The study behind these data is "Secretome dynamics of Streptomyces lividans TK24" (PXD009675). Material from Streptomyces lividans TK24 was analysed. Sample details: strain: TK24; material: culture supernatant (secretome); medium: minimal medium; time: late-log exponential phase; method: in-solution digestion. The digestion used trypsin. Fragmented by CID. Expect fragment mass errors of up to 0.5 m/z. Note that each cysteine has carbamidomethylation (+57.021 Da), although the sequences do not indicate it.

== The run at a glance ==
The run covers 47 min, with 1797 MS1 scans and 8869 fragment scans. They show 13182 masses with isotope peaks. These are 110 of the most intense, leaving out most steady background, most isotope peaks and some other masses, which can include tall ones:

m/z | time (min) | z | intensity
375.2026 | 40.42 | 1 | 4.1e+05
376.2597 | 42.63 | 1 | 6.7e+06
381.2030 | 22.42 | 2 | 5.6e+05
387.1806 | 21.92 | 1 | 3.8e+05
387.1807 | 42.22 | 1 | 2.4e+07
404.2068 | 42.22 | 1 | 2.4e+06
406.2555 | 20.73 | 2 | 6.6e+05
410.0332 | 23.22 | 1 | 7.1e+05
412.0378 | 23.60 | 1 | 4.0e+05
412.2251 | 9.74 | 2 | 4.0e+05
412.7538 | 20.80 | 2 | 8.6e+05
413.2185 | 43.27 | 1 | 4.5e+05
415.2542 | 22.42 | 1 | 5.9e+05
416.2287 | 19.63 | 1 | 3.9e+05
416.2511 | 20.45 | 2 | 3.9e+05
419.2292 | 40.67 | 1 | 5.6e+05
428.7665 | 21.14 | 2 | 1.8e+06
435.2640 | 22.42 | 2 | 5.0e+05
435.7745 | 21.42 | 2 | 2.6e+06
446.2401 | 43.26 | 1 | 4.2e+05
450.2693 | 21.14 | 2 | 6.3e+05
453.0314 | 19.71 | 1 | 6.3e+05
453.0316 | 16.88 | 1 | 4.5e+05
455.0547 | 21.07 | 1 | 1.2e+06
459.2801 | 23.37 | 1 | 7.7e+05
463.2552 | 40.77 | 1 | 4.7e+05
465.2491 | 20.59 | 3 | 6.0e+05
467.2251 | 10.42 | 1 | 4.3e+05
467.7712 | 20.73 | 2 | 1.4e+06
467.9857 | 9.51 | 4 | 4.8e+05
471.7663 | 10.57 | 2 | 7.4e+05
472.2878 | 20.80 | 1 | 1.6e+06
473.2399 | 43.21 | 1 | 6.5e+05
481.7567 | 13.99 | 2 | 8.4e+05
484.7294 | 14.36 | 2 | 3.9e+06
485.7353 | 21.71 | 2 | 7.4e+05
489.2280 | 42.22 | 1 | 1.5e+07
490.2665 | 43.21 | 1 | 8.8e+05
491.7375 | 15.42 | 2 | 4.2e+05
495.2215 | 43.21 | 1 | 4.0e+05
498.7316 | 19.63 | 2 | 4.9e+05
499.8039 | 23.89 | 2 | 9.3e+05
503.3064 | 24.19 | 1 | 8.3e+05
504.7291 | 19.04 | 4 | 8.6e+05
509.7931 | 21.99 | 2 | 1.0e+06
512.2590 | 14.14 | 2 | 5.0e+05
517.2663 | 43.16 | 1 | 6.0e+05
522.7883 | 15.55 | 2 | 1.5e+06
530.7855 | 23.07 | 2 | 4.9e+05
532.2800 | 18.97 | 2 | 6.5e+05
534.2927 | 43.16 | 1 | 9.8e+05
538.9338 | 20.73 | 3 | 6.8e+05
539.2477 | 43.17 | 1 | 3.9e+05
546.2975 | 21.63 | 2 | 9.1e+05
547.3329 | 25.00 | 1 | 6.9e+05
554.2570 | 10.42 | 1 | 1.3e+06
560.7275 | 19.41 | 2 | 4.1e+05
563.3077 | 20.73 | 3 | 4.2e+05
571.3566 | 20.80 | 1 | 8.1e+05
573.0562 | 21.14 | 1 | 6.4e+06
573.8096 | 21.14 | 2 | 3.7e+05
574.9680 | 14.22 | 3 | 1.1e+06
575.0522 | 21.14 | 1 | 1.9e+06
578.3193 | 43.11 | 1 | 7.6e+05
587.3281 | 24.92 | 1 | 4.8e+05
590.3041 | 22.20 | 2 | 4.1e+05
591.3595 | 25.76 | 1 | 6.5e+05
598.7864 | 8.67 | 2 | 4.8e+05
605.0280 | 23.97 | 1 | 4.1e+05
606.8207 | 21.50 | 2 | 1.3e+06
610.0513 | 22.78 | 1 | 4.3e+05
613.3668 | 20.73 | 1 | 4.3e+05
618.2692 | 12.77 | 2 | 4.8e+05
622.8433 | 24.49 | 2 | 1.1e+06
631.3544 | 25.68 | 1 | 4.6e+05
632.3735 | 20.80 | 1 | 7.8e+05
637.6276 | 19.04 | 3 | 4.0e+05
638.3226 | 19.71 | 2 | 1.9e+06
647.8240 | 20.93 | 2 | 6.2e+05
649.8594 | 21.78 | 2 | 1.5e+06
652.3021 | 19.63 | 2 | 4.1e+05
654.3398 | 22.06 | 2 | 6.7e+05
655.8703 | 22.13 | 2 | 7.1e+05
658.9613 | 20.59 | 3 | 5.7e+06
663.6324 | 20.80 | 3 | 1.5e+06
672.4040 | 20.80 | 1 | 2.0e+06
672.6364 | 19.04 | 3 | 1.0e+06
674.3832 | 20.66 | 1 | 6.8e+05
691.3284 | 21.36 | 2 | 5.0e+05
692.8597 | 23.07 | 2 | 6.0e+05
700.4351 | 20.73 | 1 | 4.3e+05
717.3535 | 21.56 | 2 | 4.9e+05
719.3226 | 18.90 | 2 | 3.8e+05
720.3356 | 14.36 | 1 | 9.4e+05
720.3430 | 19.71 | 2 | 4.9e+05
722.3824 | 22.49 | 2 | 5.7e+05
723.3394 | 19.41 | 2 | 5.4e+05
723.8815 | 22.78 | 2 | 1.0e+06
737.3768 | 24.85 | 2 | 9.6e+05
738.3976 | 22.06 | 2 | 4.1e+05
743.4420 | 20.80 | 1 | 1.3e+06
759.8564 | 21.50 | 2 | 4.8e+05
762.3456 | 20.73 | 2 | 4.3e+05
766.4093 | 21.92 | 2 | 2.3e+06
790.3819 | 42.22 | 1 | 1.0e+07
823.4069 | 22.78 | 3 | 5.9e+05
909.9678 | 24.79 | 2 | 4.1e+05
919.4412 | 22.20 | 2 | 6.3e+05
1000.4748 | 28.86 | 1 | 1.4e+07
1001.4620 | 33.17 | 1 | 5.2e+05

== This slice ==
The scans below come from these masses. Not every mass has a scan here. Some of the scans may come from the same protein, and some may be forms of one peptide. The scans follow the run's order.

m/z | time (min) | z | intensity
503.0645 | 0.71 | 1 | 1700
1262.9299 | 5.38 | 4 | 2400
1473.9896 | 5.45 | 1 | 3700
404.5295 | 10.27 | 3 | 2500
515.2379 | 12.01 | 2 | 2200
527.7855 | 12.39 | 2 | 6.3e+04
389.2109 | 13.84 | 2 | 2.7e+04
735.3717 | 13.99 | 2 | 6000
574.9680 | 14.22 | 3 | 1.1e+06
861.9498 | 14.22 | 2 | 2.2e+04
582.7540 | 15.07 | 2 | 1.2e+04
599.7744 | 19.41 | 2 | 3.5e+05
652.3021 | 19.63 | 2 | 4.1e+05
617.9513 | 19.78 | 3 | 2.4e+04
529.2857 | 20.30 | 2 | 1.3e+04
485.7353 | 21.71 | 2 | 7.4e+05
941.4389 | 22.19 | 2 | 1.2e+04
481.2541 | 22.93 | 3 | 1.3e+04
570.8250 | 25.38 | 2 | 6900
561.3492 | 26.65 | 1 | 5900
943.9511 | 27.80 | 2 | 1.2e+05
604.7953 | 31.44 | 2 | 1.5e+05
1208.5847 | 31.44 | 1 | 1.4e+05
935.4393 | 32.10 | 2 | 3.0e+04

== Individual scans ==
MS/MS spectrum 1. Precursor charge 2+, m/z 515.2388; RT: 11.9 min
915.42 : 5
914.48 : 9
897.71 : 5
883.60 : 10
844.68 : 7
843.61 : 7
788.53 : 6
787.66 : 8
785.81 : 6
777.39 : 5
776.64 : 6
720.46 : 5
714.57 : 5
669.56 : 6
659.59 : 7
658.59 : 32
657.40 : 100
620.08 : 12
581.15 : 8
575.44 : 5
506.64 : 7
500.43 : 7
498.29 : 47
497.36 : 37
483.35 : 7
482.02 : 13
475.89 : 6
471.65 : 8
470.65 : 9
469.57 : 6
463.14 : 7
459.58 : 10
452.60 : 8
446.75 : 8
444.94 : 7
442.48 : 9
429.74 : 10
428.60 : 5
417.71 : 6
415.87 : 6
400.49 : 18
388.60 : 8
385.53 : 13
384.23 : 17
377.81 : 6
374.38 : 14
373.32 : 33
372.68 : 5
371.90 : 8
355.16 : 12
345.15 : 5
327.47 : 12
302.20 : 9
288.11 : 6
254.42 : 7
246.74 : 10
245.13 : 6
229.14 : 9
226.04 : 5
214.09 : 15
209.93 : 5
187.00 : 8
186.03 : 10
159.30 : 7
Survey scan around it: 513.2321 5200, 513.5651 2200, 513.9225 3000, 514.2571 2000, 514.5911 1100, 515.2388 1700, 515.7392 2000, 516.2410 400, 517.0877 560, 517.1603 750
Peak assignments: y6 657.40; y8 +DA 843.61; b3 +ADD 302.20; b4 +A 373.32; b9 883.60; b4-H2O 355.16; a2 159.30; a4 345.15; y6 13C 658.59
Proposed peptide: ADDAPPCGVK
Confidence: 65%
Source protein: Secreted protein (SLIV_13270, A0ABM5R0M8), if the peptide is right

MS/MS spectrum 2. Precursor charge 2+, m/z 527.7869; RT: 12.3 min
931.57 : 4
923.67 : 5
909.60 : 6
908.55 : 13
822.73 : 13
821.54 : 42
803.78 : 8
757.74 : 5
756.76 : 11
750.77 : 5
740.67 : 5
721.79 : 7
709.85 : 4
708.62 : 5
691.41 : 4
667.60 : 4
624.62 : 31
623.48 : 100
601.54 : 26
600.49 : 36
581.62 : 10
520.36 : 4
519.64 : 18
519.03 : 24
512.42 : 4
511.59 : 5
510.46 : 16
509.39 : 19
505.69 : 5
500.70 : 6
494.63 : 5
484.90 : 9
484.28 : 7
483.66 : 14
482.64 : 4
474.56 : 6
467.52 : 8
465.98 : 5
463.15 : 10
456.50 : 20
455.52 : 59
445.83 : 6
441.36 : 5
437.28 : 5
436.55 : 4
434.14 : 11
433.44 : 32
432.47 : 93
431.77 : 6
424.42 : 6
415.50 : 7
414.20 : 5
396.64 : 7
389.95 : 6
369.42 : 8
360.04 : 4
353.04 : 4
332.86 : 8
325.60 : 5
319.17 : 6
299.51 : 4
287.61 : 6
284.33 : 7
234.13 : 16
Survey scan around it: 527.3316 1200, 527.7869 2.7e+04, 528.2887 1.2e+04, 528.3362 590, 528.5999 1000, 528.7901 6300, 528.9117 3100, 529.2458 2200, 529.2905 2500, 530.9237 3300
Peak assignments: y3 +SGA 234.13; y5 +PT 432.47; y7 +PA 600.49; y8 +R 756.76; b4 455.52; b6 +PA 623.48; b8 +PT 821.54; b9 +S 908.55; b10++ +G 483.66; y9-H2O++ 434.14; y10-H2O 923.67; b4-H2O 437.28; b8-H2O 803.78; parent-H2O++ 519.03; y5 13C 433.44; b4 13C 456.50; b6 13C 624.62; y8 13C 757.74; b8 13C 822.73; b9 13C 909.60
Proposed peptide: LGQRPAPTSGA
Confidence: 98%
Source protein: Secreted protein (SLIV_36430, A0ABN4ELR6)

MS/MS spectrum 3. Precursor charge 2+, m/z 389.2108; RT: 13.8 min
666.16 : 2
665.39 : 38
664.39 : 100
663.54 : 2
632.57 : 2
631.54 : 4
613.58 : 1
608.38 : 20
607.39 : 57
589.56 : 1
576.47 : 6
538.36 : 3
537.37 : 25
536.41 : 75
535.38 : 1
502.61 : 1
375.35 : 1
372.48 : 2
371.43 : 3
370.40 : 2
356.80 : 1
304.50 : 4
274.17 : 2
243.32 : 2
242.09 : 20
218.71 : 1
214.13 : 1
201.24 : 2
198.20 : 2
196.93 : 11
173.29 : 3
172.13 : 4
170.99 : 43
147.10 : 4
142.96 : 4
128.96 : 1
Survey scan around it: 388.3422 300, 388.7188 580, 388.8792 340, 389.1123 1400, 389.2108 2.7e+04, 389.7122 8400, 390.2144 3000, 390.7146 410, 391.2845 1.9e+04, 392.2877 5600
Peak assignments: y1 +K 147.10; y4 +PYE 536.41; y5 +A 607.39; y5++ 304.50; y6 +G 664.39; b2 +IG 170.99; b3 +A 242.09; b6 +PYE 631.54; y4 13C 537.37; y5 13C 608.38; y6 13C 665.39
Proposed peptide: IGAPYEK
Confidence: 85%
Source protein: Secreted protein (SLIV_13270, A0ABM5R0M8)

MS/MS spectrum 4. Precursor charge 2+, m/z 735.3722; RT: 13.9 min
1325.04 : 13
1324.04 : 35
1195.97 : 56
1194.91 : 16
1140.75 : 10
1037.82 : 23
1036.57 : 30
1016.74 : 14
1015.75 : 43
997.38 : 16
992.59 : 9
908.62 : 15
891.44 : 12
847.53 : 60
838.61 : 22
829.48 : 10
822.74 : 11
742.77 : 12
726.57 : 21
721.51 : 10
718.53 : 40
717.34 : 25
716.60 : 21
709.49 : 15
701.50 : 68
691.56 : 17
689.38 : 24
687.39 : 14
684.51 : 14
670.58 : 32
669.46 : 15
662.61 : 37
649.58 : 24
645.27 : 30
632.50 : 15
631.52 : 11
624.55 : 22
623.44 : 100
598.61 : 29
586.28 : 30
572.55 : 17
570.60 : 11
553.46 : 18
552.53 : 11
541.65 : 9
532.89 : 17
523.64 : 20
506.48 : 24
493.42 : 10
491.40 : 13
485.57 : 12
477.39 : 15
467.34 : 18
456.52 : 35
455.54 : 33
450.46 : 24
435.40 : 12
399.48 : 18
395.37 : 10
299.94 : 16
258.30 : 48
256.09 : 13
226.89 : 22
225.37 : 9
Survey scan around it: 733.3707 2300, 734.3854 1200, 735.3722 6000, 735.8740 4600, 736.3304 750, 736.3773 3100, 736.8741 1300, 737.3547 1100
Compared with scan 2, the neutral mass is about 415.17 Da heavier. Shared peaks include scan 2's b4, b6 and b9. Shifted by that mass: that scan's y3 to 649.58 (y7 here), y5 to 847.53 (y9 here), y7 to 1015.75 (y11 here).
Peak assignments: y7 649.58; y9 +PT 847.53; y11 +PA 1015.75; b4 455.54; b5 +P 552.53; b6 +A 623.44; b9 +PTS 908.62; b13 1194.91; b14 +E 1324.04; b14++ 662.61; y7-H2O 631.52; y7-NH3 632.50; parent-H2O++ 726.57; b6 13C 624.55; y11 13C 1016.74; b14 13C 1325.04
Proposed peptide: LGQRPAPTSGASAEQ
Confidence: 99%
Source protein: Secreted protein (SLIV_36430, A0ABN4ELR6)

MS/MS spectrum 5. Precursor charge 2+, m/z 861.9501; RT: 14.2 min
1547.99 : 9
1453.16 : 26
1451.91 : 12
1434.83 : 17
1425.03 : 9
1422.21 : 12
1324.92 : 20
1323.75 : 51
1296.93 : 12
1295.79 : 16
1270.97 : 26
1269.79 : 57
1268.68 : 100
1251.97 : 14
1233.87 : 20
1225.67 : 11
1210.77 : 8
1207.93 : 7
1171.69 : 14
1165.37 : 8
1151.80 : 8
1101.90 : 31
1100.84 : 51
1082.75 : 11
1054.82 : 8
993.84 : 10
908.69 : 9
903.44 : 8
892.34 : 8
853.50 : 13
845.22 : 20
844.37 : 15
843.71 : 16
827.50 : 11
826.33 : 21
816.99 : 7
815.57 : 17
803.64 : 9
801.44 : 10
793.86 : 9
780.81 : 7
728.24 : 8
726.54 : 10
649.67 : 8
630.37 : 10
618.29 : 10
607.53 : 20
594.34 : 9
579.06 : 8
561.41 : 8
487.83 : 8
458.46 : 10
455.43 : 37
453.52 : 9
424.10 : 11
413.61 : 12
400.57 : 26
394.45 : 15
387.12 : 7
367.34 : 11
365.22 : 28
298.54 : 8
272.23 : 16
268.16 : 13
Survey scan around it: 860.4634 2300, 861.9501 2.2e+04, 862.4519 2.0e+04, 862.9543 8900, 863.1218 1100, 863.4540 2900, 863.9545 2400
Relative to scan 4, the neutral mass is about 253.16 Da heavier. The peaks in common include scan 4's b4, b9 and b14. Shifted by that mass: that scan's y9 to 1100.84 (y11 here), y11 to 1268.68 (y13 here).
Peak assignments: y2 +PR 272.23; y3 +Q 400.57; y8 815.57; y11 +PTS 1100.84; y12 +A 1171.69; y13 +P 1268.68; y14 +R 1425.03; b4 455.43; b9 908.69; b14 1323.75; b15 +Q 1451.91; b15++ 726.54; b8-H2O 803.64; b15-NH3 1434.83; y11 13C 1101.90; y13 13C 1269.79; b14 13C 1324.92
Proposed peptide: LGQRPAPTSGASAEQPR
Confidence: 90%
Source protein: Secreted protein (SLIV_36430, A0ABN4ELR6)

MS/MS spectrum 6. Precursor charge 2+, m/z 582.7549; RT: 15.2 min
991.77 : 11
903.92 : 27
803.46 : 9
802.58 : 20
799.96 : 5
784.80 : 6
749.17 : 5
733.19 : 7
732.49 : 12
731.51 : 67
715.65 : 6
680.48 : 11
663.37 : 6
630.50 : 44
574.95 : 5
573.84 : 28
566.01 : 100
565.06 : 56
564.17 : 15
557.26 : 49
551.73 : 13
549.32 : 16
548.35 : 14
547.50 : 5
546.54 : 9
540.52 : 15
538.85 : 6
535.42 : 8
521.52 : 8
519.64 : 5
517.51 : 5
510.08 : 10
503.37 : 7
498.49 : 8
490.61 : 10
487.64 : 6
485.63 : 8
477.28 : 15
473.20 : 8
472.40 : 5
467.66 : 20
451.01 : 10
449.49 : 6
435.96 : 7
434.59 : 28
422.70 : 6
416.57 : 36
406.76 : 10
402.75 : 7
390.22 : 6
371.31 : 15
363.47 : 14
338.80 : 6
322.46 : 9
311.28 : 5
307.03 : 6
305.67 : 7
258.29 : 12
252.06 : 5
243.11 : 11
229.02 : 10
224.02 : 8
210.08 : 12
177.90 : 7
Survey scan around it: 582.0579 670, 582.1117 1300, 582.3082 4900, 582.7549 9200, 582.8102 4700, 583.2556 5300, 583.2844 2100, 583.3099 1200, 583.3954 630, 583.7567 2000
Peak assignments: y3 +YER 467.66; y4 +Y 630.50; y5 +T 731.51; y6 +A 802.58; y7 +T 903.92; b4 363.47; b5 +A 434.59; b6 +T 535.42; y3-H2O 449.49; y6-H2O 784.80; b5-H2O 416.57; b6-H2O 517.51; b7-H2O 680.48; y5 13C 732.49; y6 13C 803.46
Proposed peptide: GGM(ox)TATYYER
Confidence: 98%
Source protein: Prolyl tri/tetrapeptidyl aminopeptidase (ptp, A0ABM5R5R3)

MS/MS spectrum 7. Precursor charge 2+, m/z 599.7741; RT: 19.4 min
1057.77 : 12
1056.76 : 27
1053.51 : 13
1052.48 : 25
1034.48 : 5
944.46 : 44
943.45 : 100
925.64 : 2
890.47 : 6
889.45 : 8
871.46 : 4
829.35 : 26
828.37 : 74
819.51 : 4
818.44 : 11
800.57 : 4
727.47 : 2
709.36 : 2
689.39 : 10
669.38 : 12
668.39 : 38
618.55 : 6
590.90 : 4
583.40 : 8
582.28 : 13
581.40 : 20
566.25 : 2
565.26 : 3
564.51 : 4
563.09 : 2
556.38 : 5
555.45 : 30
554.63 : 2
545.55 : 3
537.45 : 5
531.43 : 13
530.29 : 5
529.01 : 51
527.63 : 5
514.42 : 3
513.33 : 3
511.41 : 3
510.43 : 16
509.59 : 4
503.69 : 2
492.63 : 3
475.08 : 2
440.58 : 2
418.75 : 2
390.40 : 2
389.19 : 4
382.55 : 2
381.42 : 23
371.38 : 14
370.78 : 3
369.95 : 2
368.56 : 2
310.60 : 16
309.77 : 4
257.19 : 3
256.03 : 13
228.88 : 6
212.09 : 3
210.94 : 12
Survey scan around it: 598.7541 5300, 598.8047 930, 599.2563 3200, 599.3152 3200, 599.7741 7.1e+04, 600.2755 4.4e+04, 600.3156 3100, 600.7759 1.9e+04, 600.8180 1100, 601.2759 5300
Peak assignments: y3 +AYK 381.42; y4 +E 510.43; y5 +A 581.40; y6 +S 668.39; y7 +C 828.37; y8 +D 943.45; y9 +L 1056.76; y9++ 529.01; b3 +AAL 256.03; b4 +D 371.38; b5 +C 531.43; b6 +S 618.55; b7 +A 689.39; b8 +E 818.44; b9 +A 889.45; b10 +Y 1052.48; y10-H2O++ 555.45; b5-H2O 513.33; b8-H2O 800.57; b9-H2O 871.46; b10-H2O 1034.48; parent-H2O++ 590.90; y3 13C 382.55; y4 13C 511.41; y6 13C 669.38; b8 13C 819.51; y7 13C 829.35; y8 13C 944.46; b10 13C 1053.51; y9 13C 1057.77
Proposed peptide: AALDCSAEAYK
Confidence: 99%
Source protein: Secreted protein (SLIV_36430, A0ABN4ELR6)

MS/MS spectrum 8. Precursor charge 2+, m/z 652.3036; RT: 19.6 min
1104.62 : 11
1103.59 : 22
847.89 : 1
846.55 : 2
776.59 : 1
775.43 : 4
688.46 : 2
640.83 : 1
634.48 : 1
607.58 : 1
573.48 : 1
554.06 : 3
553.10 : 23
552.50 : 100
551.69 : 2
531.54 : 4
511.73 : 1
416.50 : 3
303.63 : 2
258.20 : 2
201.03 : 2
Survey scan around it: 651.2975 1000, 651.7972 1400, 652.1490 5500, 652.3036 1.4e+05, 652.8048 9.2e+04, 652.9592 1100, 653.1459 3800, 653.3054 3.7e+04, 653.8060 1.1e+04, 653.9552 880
Peak assignments: y3 +LQR 416.50; y4 +D 531.54; y6 +ED 775.43; y7 +A 846.55; y9 +PC 1103.59; y9++ 552.50; y6 13C 776.59; y9 13C 1104.62
Proposed peptide: TVPCAEDDLQR
Confidence: 99%
Source protein: Secreted protein (SLIV_36430, A0ABN4ELR6)

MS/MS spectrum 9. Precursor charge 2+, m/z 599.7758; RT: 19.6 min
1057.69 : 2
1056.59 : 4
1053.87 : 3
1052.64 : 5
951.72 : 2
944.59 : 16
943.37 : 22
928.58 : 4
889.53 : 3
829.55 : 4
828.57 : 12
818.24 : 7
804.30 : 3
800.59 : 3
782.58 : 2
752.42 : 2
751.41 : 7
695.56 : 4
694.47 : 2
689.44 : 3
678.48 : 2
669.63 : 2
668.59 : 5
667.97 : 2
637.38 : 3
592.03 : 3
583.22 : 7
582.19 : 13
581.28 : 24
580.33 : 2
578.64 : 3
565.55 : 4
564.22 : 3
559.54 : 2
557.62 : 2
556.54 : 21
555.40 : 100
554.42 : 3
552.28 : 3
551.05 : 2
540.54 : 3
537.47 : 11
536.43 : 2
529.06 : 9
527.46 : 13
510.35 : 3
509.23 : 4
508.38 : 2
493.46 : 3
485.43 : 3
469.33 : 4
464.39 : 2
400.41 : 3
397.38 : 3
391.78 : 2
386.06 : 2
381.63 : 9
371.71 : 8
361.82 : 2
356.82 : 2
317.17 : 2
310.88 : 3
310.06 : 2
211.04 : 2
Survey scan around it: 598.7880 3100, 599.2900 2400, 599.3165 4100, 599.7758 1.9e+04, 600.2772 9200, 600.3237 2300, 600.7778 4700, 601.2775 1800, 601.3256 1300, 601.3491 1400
The same precursor as scan 7 and at about the same time. Shared peaks include scan 7's b10, y3, y5, y6, y7, y8, y9 and y9++.
Peak assignments: y3 +AYK 381.63; y5 +AE 581.28; y6 +S 668.59; y7 +C 828.57; y8 +D 943.37; y9 +L 1056.59; y9++ 529.06; b7 689.44; b9 +EA 889.53; b10 +Y 1052.64; y4-NH3 493.46; y10-H2O++ 555.40; b8-H2O 800.59; y6 13C 669.63; y7 13C 829.55; y9 13C 1057.69
Proposed peptide: AALDCSAEAYK
Confidence: 99%
Source protein: Secreted protein (SLIV_36430, A0ABN4ELR6)

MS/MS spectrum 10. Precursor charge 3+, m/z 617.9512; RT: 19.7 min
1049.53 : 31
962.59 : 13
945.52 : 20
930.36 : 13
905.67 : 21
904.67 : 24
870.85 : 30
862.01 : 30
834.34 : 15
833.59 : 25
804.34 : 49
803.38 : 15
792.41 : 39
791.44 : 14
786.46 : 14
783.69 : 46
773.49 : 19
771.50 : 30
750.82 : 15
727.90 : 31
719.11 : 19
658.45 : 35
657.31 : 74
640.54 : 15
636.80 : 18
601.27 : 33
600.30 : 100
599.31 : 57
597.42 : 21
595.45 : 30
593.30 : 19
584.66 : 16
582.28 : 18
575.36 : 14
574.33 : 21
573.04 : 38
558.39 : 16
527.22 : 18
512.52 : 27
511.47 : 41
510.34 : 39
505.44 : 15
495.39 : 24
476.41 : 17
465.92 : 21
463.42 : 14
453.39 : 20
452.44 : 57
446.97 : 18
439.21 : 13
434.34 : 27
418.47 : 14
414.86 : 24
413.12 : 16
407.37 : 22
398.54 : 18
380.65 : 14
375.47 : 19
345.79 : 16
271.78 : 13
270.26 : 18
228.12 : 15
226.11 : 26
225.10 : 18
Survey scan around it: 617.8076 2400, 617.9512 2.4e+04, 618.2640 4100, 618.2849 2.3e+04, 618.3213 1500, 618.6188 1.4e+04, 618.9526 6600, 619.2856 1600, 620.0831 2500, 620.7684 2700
Peak assignments: y4 510.34; y5 +M(ox) 657.31; y6 +M(ox) 804.34; y9 +TGS 1049.53; y12++ +NKY 727.90; b3 +IGV 270.26; b4 +Q 398.54; b6 +NK 640.54; b7 +Y 803.38; b8 +T 904.67; b5-NH3 495.39; y6-H2O or b7-NH3 786.46; y5 13C 658.45
Proposed peptide: IGVQNKYTGSM(ox)M(ox)GYDR
Confidence: 99%
Source protein: Secreted protein (SLIV_36430, A0ABN4ELR6)

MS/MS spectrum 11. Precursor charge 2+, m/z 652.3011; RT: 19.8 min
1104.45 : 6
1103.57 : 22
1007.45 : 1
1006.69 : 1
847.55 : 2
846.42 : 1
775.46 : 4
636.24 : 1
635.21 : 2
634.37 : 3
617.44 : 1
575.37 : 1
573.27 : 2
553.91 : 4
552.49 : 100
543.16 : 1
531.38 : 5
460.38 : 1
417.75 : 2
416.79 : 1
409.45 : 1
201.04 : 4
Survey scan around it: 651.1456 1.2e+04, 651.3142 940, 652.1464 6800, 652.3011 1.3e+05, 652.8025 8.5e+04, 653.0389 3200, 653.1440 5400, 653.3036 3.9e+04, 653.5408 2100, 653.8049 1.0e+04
Same precursor as scan 8 and at about the same time. Shared peaks include scan 8's y4, y6, y9 and y9++.
Peak assignments: y4 531.38; y6 +ED 775.46; y9 +PCA 1103.57; y9++ 552.49; b2 +TV 201.04; y9 13C 1104.45
Proposed peptide: TVPCAEDDLQR
Confidence: 99%
Source protein: Secreted protein (SLIV_36430, A0ABN4ELR6)

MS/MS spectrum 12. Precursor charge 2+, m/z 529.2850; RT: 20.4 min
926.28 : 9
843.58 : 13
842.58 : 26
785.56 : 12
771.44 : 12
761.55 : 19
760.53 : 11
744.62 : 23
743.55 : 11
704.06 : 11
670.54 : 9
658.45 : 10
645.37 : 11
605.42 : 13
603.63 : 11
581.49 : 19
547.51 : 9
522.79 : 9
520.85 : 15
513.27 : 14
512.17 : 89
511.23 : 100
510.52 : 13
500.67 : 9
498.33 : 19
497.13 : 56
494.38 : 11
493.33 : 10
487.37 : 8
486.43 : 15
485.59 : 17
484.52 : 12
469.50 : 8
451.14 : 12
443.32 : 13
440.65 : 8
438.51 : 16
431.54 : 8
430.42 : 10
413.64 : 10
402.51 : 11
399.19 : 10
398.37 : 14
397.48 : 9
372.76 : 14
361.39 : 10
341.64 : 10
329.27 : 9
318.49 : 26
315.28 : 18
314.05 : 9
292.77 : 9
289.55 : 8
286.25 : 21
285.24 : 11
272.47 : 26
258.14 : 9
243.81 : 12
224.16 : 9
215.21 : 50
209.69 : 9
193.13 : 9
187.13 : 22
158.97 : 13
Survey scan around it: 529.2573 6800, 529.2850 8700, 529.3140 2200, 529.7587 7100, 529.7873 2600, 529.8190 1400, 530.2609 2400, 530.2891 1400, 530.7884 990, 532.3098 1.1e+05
Peak assignments: no assignments
Proposed peptide: no reliable match

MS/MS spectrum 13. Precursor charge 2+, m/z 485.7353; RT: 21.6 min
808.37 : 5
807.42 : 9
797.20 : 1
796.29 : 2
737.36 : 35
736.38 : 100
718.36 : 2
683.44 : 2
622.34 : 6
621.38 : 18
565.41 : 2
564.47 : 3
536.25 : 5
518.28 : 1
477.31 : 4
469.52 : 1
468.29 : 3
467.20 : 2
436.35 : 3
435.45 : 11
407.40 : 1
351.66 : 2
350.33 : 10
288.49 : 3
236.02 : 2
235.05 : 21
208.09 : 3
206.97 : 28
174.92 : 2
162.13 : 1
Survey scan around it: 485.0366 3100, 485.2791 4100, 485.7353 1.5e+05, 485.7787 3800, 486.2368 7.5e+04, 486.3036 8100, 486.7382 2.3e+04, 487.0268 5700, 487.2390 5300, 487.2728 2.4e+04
Peak assignments: y2 +IR 288.49; y3 +F 435.45; y4 +E 564.47; y5 +G 621.38; y6 +D 736.38; y7 +A 807.42; b2 +YA 235.05; b3 +D 350.33; b5 +GE 536.25; y6-H2O 718.36; a2 206.97; y3 13C 436.35; y5 13C 622.34; y6 13C 737.36; y7 13C 808.37
Proposed peptide: YADGEFIR
Confidence: 99%
Source protein: Secreted protein (SLIV_36430, A0ABN4ELR6)

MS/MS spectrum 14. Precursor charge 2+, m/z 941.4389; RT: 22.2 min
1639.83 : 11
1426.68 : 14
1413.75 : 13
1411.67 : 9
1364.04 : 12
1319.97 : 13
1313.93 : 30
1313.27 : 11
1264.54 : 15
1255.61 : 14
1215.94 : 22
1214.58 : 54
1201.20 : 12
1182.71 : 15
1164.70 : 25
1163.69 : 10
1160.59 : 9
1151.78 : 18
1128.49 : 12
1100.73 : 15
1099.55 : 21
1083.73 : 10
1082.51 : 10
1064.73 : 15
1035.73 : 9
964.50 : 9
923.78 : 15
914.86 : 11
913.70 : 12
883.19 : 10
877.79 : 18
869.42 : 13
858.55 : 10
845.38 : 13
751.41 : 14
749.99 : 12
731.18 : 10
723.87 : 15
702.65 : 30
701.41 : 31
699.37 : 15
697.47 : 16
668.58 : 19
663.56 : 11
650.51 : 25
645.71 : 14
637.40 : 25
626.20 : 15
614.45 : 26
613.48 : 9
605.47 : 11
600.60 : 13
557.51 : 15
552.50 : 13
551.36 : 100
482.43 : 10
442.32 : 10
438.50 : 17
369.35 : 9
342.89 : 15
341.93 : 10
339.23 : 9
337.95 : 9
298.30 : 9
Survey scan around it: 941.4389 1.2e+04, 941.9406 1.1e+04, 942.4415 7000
Peak assignments: y4 614.45; y5 +S 701.41; y9 1099.55; y10 +D 1214.58; y11 +V 1313.93; y12 +I 1426.68; b6 668.58; b5-H2O 551.36; b6-H2O 650.51; b10-H2O 1064.73; b11-H2O 1163.69; b11-NH3 1164.70; b10 or y9-NH3 1082.51; y9 13C 1100.73
Proposed peptide: EPTQIVDGNQVSM(ox)EYR
Confidence: 99%
Source protein: Prolyl tri/tetrapeptidyl aminopeptidase (ptp, A0ABM5R5R3)

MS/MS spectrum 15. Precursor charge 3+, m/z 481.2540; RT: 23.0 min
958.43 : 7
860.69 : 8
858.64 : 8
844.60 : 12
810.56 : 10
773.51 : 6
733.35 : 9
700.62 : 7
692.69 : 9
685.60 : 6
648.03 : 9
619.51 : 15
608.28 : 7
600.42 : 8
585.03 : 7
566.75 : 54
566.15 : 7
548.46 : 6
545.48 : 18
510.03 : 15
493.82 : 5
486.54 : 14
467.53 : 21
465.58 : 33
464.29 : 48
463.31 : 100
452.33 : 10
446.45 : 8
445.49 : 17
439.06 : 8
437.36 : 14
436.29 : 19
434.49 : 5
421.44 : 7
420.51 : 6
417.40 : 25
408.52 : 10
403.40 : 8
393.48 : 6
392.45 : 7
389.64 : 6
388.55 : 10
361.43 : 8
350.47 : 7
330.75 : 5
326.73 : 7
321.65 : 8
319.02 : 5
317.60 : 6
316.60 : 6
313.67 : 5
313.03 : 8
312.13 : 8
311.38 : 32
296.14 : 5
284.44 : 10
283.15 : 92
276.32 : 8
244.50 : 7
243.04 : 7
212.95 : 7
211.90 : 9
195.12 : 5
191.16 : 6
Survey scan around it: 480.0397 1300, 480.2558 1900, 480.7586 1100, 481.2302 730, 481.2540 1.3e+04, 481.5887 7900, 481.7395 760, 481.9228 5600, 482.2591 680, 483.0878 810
Peak assignments: y7++ 350.47; y9++ +YR 510.03; y10++ +I 566.75; y11++ +Y 648.03; b2 +FY 311.38; a2 283.15
Proposed peptide: FYIYRDVPGSPK
Confidence: 80%
Source protein: Secreted protein (SLIV_36430, A0ABN4ELR6), if the peptide is right

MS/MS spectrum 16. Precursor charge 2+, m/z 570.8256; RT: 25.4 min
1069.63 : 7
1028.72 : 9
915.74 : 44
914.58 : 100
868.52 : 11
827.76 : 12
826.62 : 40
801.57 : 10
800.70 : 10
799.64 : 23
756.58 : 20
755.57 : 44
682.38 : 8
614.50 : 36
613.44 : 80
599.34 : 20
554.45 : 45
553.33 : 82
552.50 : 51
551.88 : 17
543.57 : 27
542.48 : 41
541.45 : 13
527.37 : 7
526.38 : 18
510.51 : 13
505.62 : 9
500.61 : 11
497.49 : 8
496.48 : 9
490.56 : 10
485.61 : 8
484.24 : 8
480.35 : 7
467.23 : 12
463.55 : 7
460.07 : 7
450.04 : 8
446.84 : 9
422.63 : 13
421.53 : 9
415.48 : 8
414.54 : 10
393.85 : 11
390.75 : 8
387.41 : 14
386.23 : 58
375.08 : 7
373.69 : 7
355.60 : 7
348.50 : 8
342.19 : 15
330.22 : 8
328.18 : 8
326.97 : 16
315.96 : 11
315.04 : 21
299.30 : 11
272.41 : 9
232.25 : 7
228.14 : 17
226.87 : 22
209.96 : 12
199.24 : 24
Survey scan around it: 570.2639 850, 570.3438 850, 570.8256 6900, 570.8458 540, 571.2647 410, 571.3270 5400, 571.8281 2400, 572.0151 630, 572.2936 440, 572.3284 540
Peak assignments: y3 +PAK 315.04; y4 +A 386.23; y5 +V 485.61; y6 +G 542.48; y7 +A 613.44; y8 +W 799.64; y9 +D 914.58; b3 +ILD 342.19; b5 +WA 599.34; b7 +GV 755.57; b8 +A 826.62; a2 199.24; y4 13C 387.41; y7 13C 614.50; b7 13C 756.58; y8 13C 800.70; b8 13C 827.76; y9 13C 915.74
Proposed peptide: ILDWAGVAPAK
Confidence: 99%
Source protein: Prolyl tri/tetrapeptidyl aminopeptidase (ptp, A0ABM5R5R3)

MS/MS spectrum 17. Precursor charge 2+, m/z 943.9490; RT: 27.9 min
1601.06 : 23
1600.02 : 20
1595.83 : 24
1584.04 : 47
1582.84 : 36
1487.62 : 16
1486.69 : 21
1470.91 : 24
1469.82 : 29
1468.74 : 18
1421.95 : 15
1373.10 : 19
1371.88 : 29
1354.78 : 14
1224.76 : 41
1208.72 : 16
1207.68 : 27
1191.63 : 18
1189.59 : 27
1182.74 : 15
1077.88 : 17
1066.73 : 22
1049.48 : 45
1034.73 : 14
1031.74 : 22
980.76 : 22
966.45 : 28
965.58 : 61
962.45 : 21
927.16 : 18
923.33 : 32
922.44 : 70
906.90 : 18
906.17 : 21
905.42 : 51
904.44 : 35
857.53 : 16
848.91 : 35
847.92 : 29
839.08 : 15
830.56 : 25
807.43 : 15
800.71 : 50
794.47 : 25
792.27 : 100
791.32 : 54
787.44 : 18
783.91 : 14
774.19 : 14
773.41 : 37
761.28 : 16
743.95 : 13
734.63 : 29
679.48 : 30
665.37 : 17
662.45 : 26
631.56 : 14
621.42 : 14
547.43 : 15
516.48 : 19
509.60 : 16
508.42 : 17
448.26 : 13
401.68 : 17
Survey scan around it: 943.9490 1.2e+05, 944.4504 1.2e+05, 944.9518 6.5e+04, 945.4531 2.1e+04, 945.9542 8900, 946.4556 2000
Peak assignments: y5 516.48; y10 965.58; y14 1421.95; y16 +SS 1595.83; b6 679.48; b7 +Q 807.43; b8 +D 922.44; b10 +GS 1066.73; b12 +GT 1224.76; b13 +F 1371.88; b14 +D 1486.69; b15 +L 1600.02; b15++ 800.71; y12-NH3 1191.63; b4-H2O 448.26; b6-NH3 662.45; b8-H2O 904.44; b8-NH3 905.42; b9-NH3 962.45; b12-NH3 1207.68; b13-NH3 1354.78; b14-H2O 1468.74; b14-NH3 1469.82; b15-NH3 1582.84; b8 13C 923.33; y10 13C 966.45; b14-NH3 13C 1470.91; b14 13C 1487.62; b15 13C 1601.06
Proposed peptide: QYSSGRQDGSGTFDLIGV
Confidence: 99%
Source protein: Secreted protein (SLIV_36430, A0ABN4ELR6)

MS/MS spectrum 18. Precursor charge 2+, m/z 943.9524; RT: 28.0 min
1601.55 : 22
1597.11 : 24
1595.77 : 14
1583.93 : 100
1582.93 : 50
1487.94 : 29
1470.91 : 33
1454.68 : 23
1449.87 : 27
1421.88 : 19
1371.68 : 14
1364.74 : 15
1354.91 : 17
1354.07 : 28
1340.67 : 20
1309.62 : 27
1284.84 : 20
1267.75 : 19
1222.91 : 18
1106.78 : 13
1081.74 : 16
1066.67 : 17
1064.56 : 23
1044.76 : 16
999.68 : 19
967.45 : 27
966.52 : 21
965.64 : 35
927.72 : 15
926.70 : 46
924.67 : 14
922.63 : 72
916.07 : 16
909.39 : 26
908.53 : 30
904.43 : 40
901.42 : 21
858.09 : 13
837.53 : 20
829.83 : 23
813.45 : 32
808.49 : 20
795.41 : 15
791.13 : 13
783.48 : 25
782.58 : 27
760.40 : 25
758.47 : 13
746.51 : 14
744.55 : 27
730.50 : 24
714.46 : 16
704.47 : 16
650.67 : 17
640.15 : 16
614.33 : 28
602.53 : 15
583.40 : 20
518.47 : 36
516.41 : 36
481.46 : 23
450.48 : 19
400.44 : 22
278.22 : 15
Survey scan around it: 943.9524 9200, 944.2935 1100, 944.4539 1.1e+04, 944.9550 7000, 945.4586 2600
The same precursor as scan 17 and at about the same time. Shared peaks include that scan's b8, b10, b13, y5, y10, y14 and y16.
Peak assignments: y5 516.41; y9 908.53; y10 +G 965.64; y13 +RQD 1364.74; y14 +G 1421.88; y16 +SS 1595.77; b8 922.63; b10 +GS 1066.67; b13 +GTF 1371.68; b8-H2O 904.43; y10 13C 966.52
Proposed peptide: QYSSGRQDGSGTFDLIGV
Confidence: 90%
Source protein: Secreted protein (SLIV_36430, A0ABN4ELR6)

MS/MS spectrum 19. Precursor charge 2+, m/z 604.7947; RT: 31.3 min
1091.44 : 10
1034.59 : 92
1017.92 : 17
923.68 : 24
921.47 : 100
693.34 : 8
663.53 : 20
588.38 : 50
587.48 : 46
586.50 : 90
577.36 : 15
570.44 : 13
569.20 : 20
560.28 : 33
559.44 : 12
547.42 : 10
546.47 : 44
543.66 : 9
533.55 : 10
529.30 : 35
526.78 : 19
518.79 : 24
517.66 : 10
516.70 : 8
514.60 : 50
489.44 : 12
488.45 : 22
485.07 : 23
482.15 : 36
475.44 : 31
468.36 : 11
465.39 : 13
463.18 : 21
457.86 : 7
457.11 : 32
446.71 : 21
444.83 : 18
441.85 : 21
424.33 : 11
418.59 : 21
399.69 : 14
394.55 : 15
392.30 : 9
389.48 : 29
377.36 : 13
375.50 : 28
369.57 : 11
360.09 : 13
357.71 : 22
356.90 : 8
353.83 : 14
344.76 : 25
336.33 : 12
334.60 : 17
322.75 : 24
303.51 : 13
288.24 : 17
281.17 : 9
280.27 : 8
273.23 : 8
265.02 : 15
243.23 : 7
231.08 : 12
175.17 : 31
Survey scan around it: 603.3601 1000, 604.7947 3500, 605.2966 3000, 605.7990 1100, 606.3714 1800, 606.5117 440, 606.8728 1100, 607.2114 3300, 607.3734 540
Against scan 17, the neutral mass is about 678.31 Da lighter. Shifted by that mass: that scan's b12 to 546.47 (b6 here), b13 to 693.34 (b7 here), b15 to 921.47 (b9 here).
Peak assignments: y2 +GV 175.17; y3 +I 288.24; y6 +FDL 663.53; b6 546.47; b7 +F 693.34; b9 +DL 921.47; b10 +I 1034.59; b11 +G 1091.44; b6-NH3 529.30; a3 273.23; a4 360.09; b6 13C 547.42
Proposed peptide: QDGSGTFDLIGV
Confidence: 95%
Source protein: Secreted protein (SLIV_36430, A0ABN4ELR6)

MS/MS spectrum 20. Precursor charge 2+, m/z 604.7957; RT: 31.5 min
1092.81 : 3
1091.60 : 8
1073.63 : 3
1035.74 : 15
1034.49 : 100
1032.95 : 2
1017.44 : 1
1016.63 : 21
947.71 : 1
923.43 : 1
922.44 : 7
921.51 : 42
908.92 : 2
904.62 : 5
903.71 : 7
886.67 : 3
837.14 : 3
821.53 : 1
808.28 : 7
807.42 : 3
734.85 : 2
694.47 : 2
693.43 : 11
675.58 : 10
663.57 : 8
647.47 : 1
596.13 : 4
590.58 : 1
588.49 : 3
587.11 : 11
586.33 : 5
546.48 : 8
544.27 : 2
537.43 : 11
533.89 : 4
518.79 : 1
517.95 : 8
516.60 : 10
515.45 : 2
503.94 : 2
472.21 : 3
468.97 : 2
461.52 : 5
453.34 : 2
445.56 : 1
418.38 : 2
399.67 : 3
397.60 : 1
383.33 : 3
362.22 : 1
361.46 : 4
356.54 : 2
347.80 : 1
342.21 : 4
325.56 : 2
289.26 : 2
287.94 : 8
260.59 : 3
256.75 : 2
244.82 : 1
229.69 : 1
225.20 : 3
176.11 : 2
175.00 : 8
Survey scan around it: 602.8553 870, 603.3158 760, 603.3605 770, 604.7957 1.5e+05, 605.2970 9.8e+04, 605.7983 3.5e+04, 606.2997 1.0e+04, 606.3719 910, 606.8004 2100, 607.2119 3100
Same precursor as scan 19 and at about the same time. The peaks in common include scan 19's b6, b7, b9, b10, b11 and y6.
Peak assignments: y5 516.60; y6 +F 663.57; b6 546.48; b7 +F 693.43; b8 +D 808.28; b9 +L 921.51; b10 +I 1034.49; b11 +G 1091.60; y4-H2O 383.33; b7-H2O 675.58; b10-H2O 1016.63; b11-H2O 1073.63; b7 13C 694.47; b9 13C 922.44; b10-H2O 13C 1017.44
Proposed peptide: QDGSGTFDLIGV
Confidence: 99%
Source protein: Secreted protein (SLIV_36430, A0ABN4ELR6)

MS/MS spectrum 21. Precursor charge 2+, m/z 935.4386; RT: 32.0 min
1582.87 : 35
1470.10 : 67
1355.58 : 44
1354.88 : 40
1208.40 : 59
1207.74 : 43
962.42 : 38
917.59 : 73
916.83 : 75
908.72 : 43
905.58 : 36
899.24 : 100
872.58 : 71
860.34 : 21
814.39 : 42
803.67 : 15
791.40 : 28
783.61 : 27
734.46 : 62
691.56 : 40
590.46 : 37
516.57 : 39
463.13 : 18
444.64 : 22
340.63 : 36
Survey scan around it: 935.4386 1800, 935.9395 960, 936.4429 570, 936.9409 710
Relative to scan 17, the neutral mass is about 17.02 Da lighter. Recurring here: that scan's y5. Shifted by that mass: scan 17's b8 to 905.58, b12 to 1207.74, b13 to 1354.88, b15 to 1582.87.
Peak assignments: y5 516.57; y9 908.72; b8 905.58; b9 +G 962.42; b12 +SGT 1207.74; b13 +F 1354.88; b15 +DL 1582.87; y8-H2O 803.67
Proposed peptide: (pyro)-QYSSGRQDGSGTFDLIGV
Confidence: 90%
Source protein: Secreted protein (SLIV_36430, A0ABN4ELR6)

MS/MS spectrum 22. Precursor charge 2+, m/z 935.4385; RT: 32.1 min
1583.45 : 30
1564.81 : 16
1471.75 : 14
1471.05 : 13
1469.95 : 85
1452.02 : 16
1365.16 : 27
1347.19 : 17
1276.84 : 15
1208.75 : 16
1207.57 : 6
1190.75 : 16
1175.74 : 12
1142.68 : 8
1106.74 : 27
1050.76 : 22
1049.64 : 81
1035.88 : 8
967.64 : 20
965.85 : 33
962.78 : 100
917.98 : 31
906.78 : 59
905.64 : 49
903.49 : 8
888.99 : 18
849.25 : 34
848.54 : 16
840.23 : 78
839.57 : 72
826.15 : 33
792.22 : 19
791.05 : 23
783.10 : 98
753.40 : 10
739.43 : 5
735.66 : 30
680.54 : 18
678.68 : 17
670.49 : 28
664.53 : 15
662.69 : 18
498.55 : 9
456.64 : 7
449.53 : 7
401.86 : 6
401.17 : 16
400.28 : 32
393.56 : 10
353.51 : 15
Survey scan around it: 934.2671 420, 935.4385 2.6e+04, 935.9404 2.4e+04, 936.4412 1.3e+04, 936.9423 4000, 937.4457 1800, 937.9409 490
Same precursor as scan 21 and at about the same time. Shared peaks include scan 21's b8, b9 and b12.
Peak assignments: y10 965.85; y12 +QD 1208.75; y13 +R 1365.16; b4 449.53; b6 +GR 662.69; b8 +QD 905.64; b9 +G 962.78; b10 +S 1049.64; b11 +G 1106.74; b12 +T 1207.57; b14 +FD 1469.95; b14++ 735.66; y5-H2O 498.55; b12-NH3 1190.75; b14-H2O 1452.02; b10 13C 1050.76; b14 13C 1471.05
Proposed peptide: (pyro)-QYSSGRQDGSGTFDLIGV
Confidence: 99%
Source protein: Secreted protein (SLIV_36430, A0ABN4ELR6)

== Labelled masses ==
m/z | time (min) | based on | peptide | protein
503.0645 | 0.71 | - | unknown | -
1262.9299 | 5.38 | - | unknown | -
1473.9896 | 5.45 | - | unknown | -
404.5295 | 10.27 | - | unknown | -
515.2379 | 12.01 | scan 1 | ADDAPPCGVK (uncertain) | Secreted protein (A0ABM5R0M8), if the peptide is right
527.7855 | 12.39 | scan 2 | LGQRPAPTSGA | Secreted protein (A0ABN4ELR6)
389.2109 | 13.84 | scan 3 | IGAPYEK | Secreted protein (A0ABM5R0M8)
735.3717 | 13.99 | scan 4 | LGQRPAPTSGASAEQ | Secreted protein (A0ABN4ELR6)
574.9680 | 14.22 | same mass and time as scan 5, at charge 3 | LGQRPAPTSGASAEQPR | Secreted protein (A0ABN4ELR6)
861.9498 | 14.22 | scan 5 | LGQRPAPTSGASAEQPR | Secreted protein (A0ABN4ELR6)
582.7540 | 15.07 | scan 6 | GGM(ox)TATYYER | ptp
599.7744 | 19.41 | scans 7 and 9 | AALDCSAEAYK | Secreted protein (A0ABN4ELR6)
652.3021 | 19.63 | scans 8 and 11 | TVPCAEDDLQR | Secreted protein (A0ABN4ELR6)
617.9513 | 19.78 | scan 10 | IGVQNKYTGSM(ox)M(ox)GYDR | Secreted protein (A0ABN4ELR6)
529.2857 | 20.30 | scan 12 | unknown | -
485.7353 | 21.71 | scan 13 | YADGEFIR | Secreted protein (A0ABN4ELR6)
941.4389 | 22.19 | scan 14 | EPTQIVDGNQVSM(ox)EYR | ptp
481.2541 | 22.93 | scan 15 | FYIYRDVPGSPK (uncertain) | Secreted protein (A0ABN4ELR6), if the peptide is right
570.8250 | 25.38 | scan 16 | ILDWAGVAPAK | ptp
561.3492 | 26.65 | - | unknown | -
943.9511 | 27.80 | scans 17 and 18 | QYSSGRQDGSGTFDLIGV | Secreted protein (A0ABN4ELR6)
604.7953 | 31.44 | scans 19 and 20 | QDGSGTFDLIGV | Secreted protein (A0ABN4ELR6)
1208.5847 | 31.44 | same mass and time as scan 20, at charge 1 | QDGSGTFDLIGV | Secreted protein (A0ABN4ELR6)
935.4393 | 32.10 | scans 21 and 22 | (pyro)-QYSSGRQDGSGTFDLIGV | Secreted protein (A0ABN4ELR6)

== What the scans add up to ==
- Scans 2, 4, 5, 7, 8, 9, 10, 11, 13, 17, 18, 19, 20, 21 and 22: 9 peptides of Secreted protein (SLIV_36430, A0ABN4ELR6). These scans cover residues 251-267, 275-285, 361-371 and 384-425 of its 425 residues. Scan 15 may belong here too.
- Scans 6, 14 and 16: 3 peptides of Prolyl tri/tetrapeptidyl aminopeptidase (ptp, A0ABM5R5R3). These scans cover residues 108-123, 170-179 and 433-443 of its 474 residues.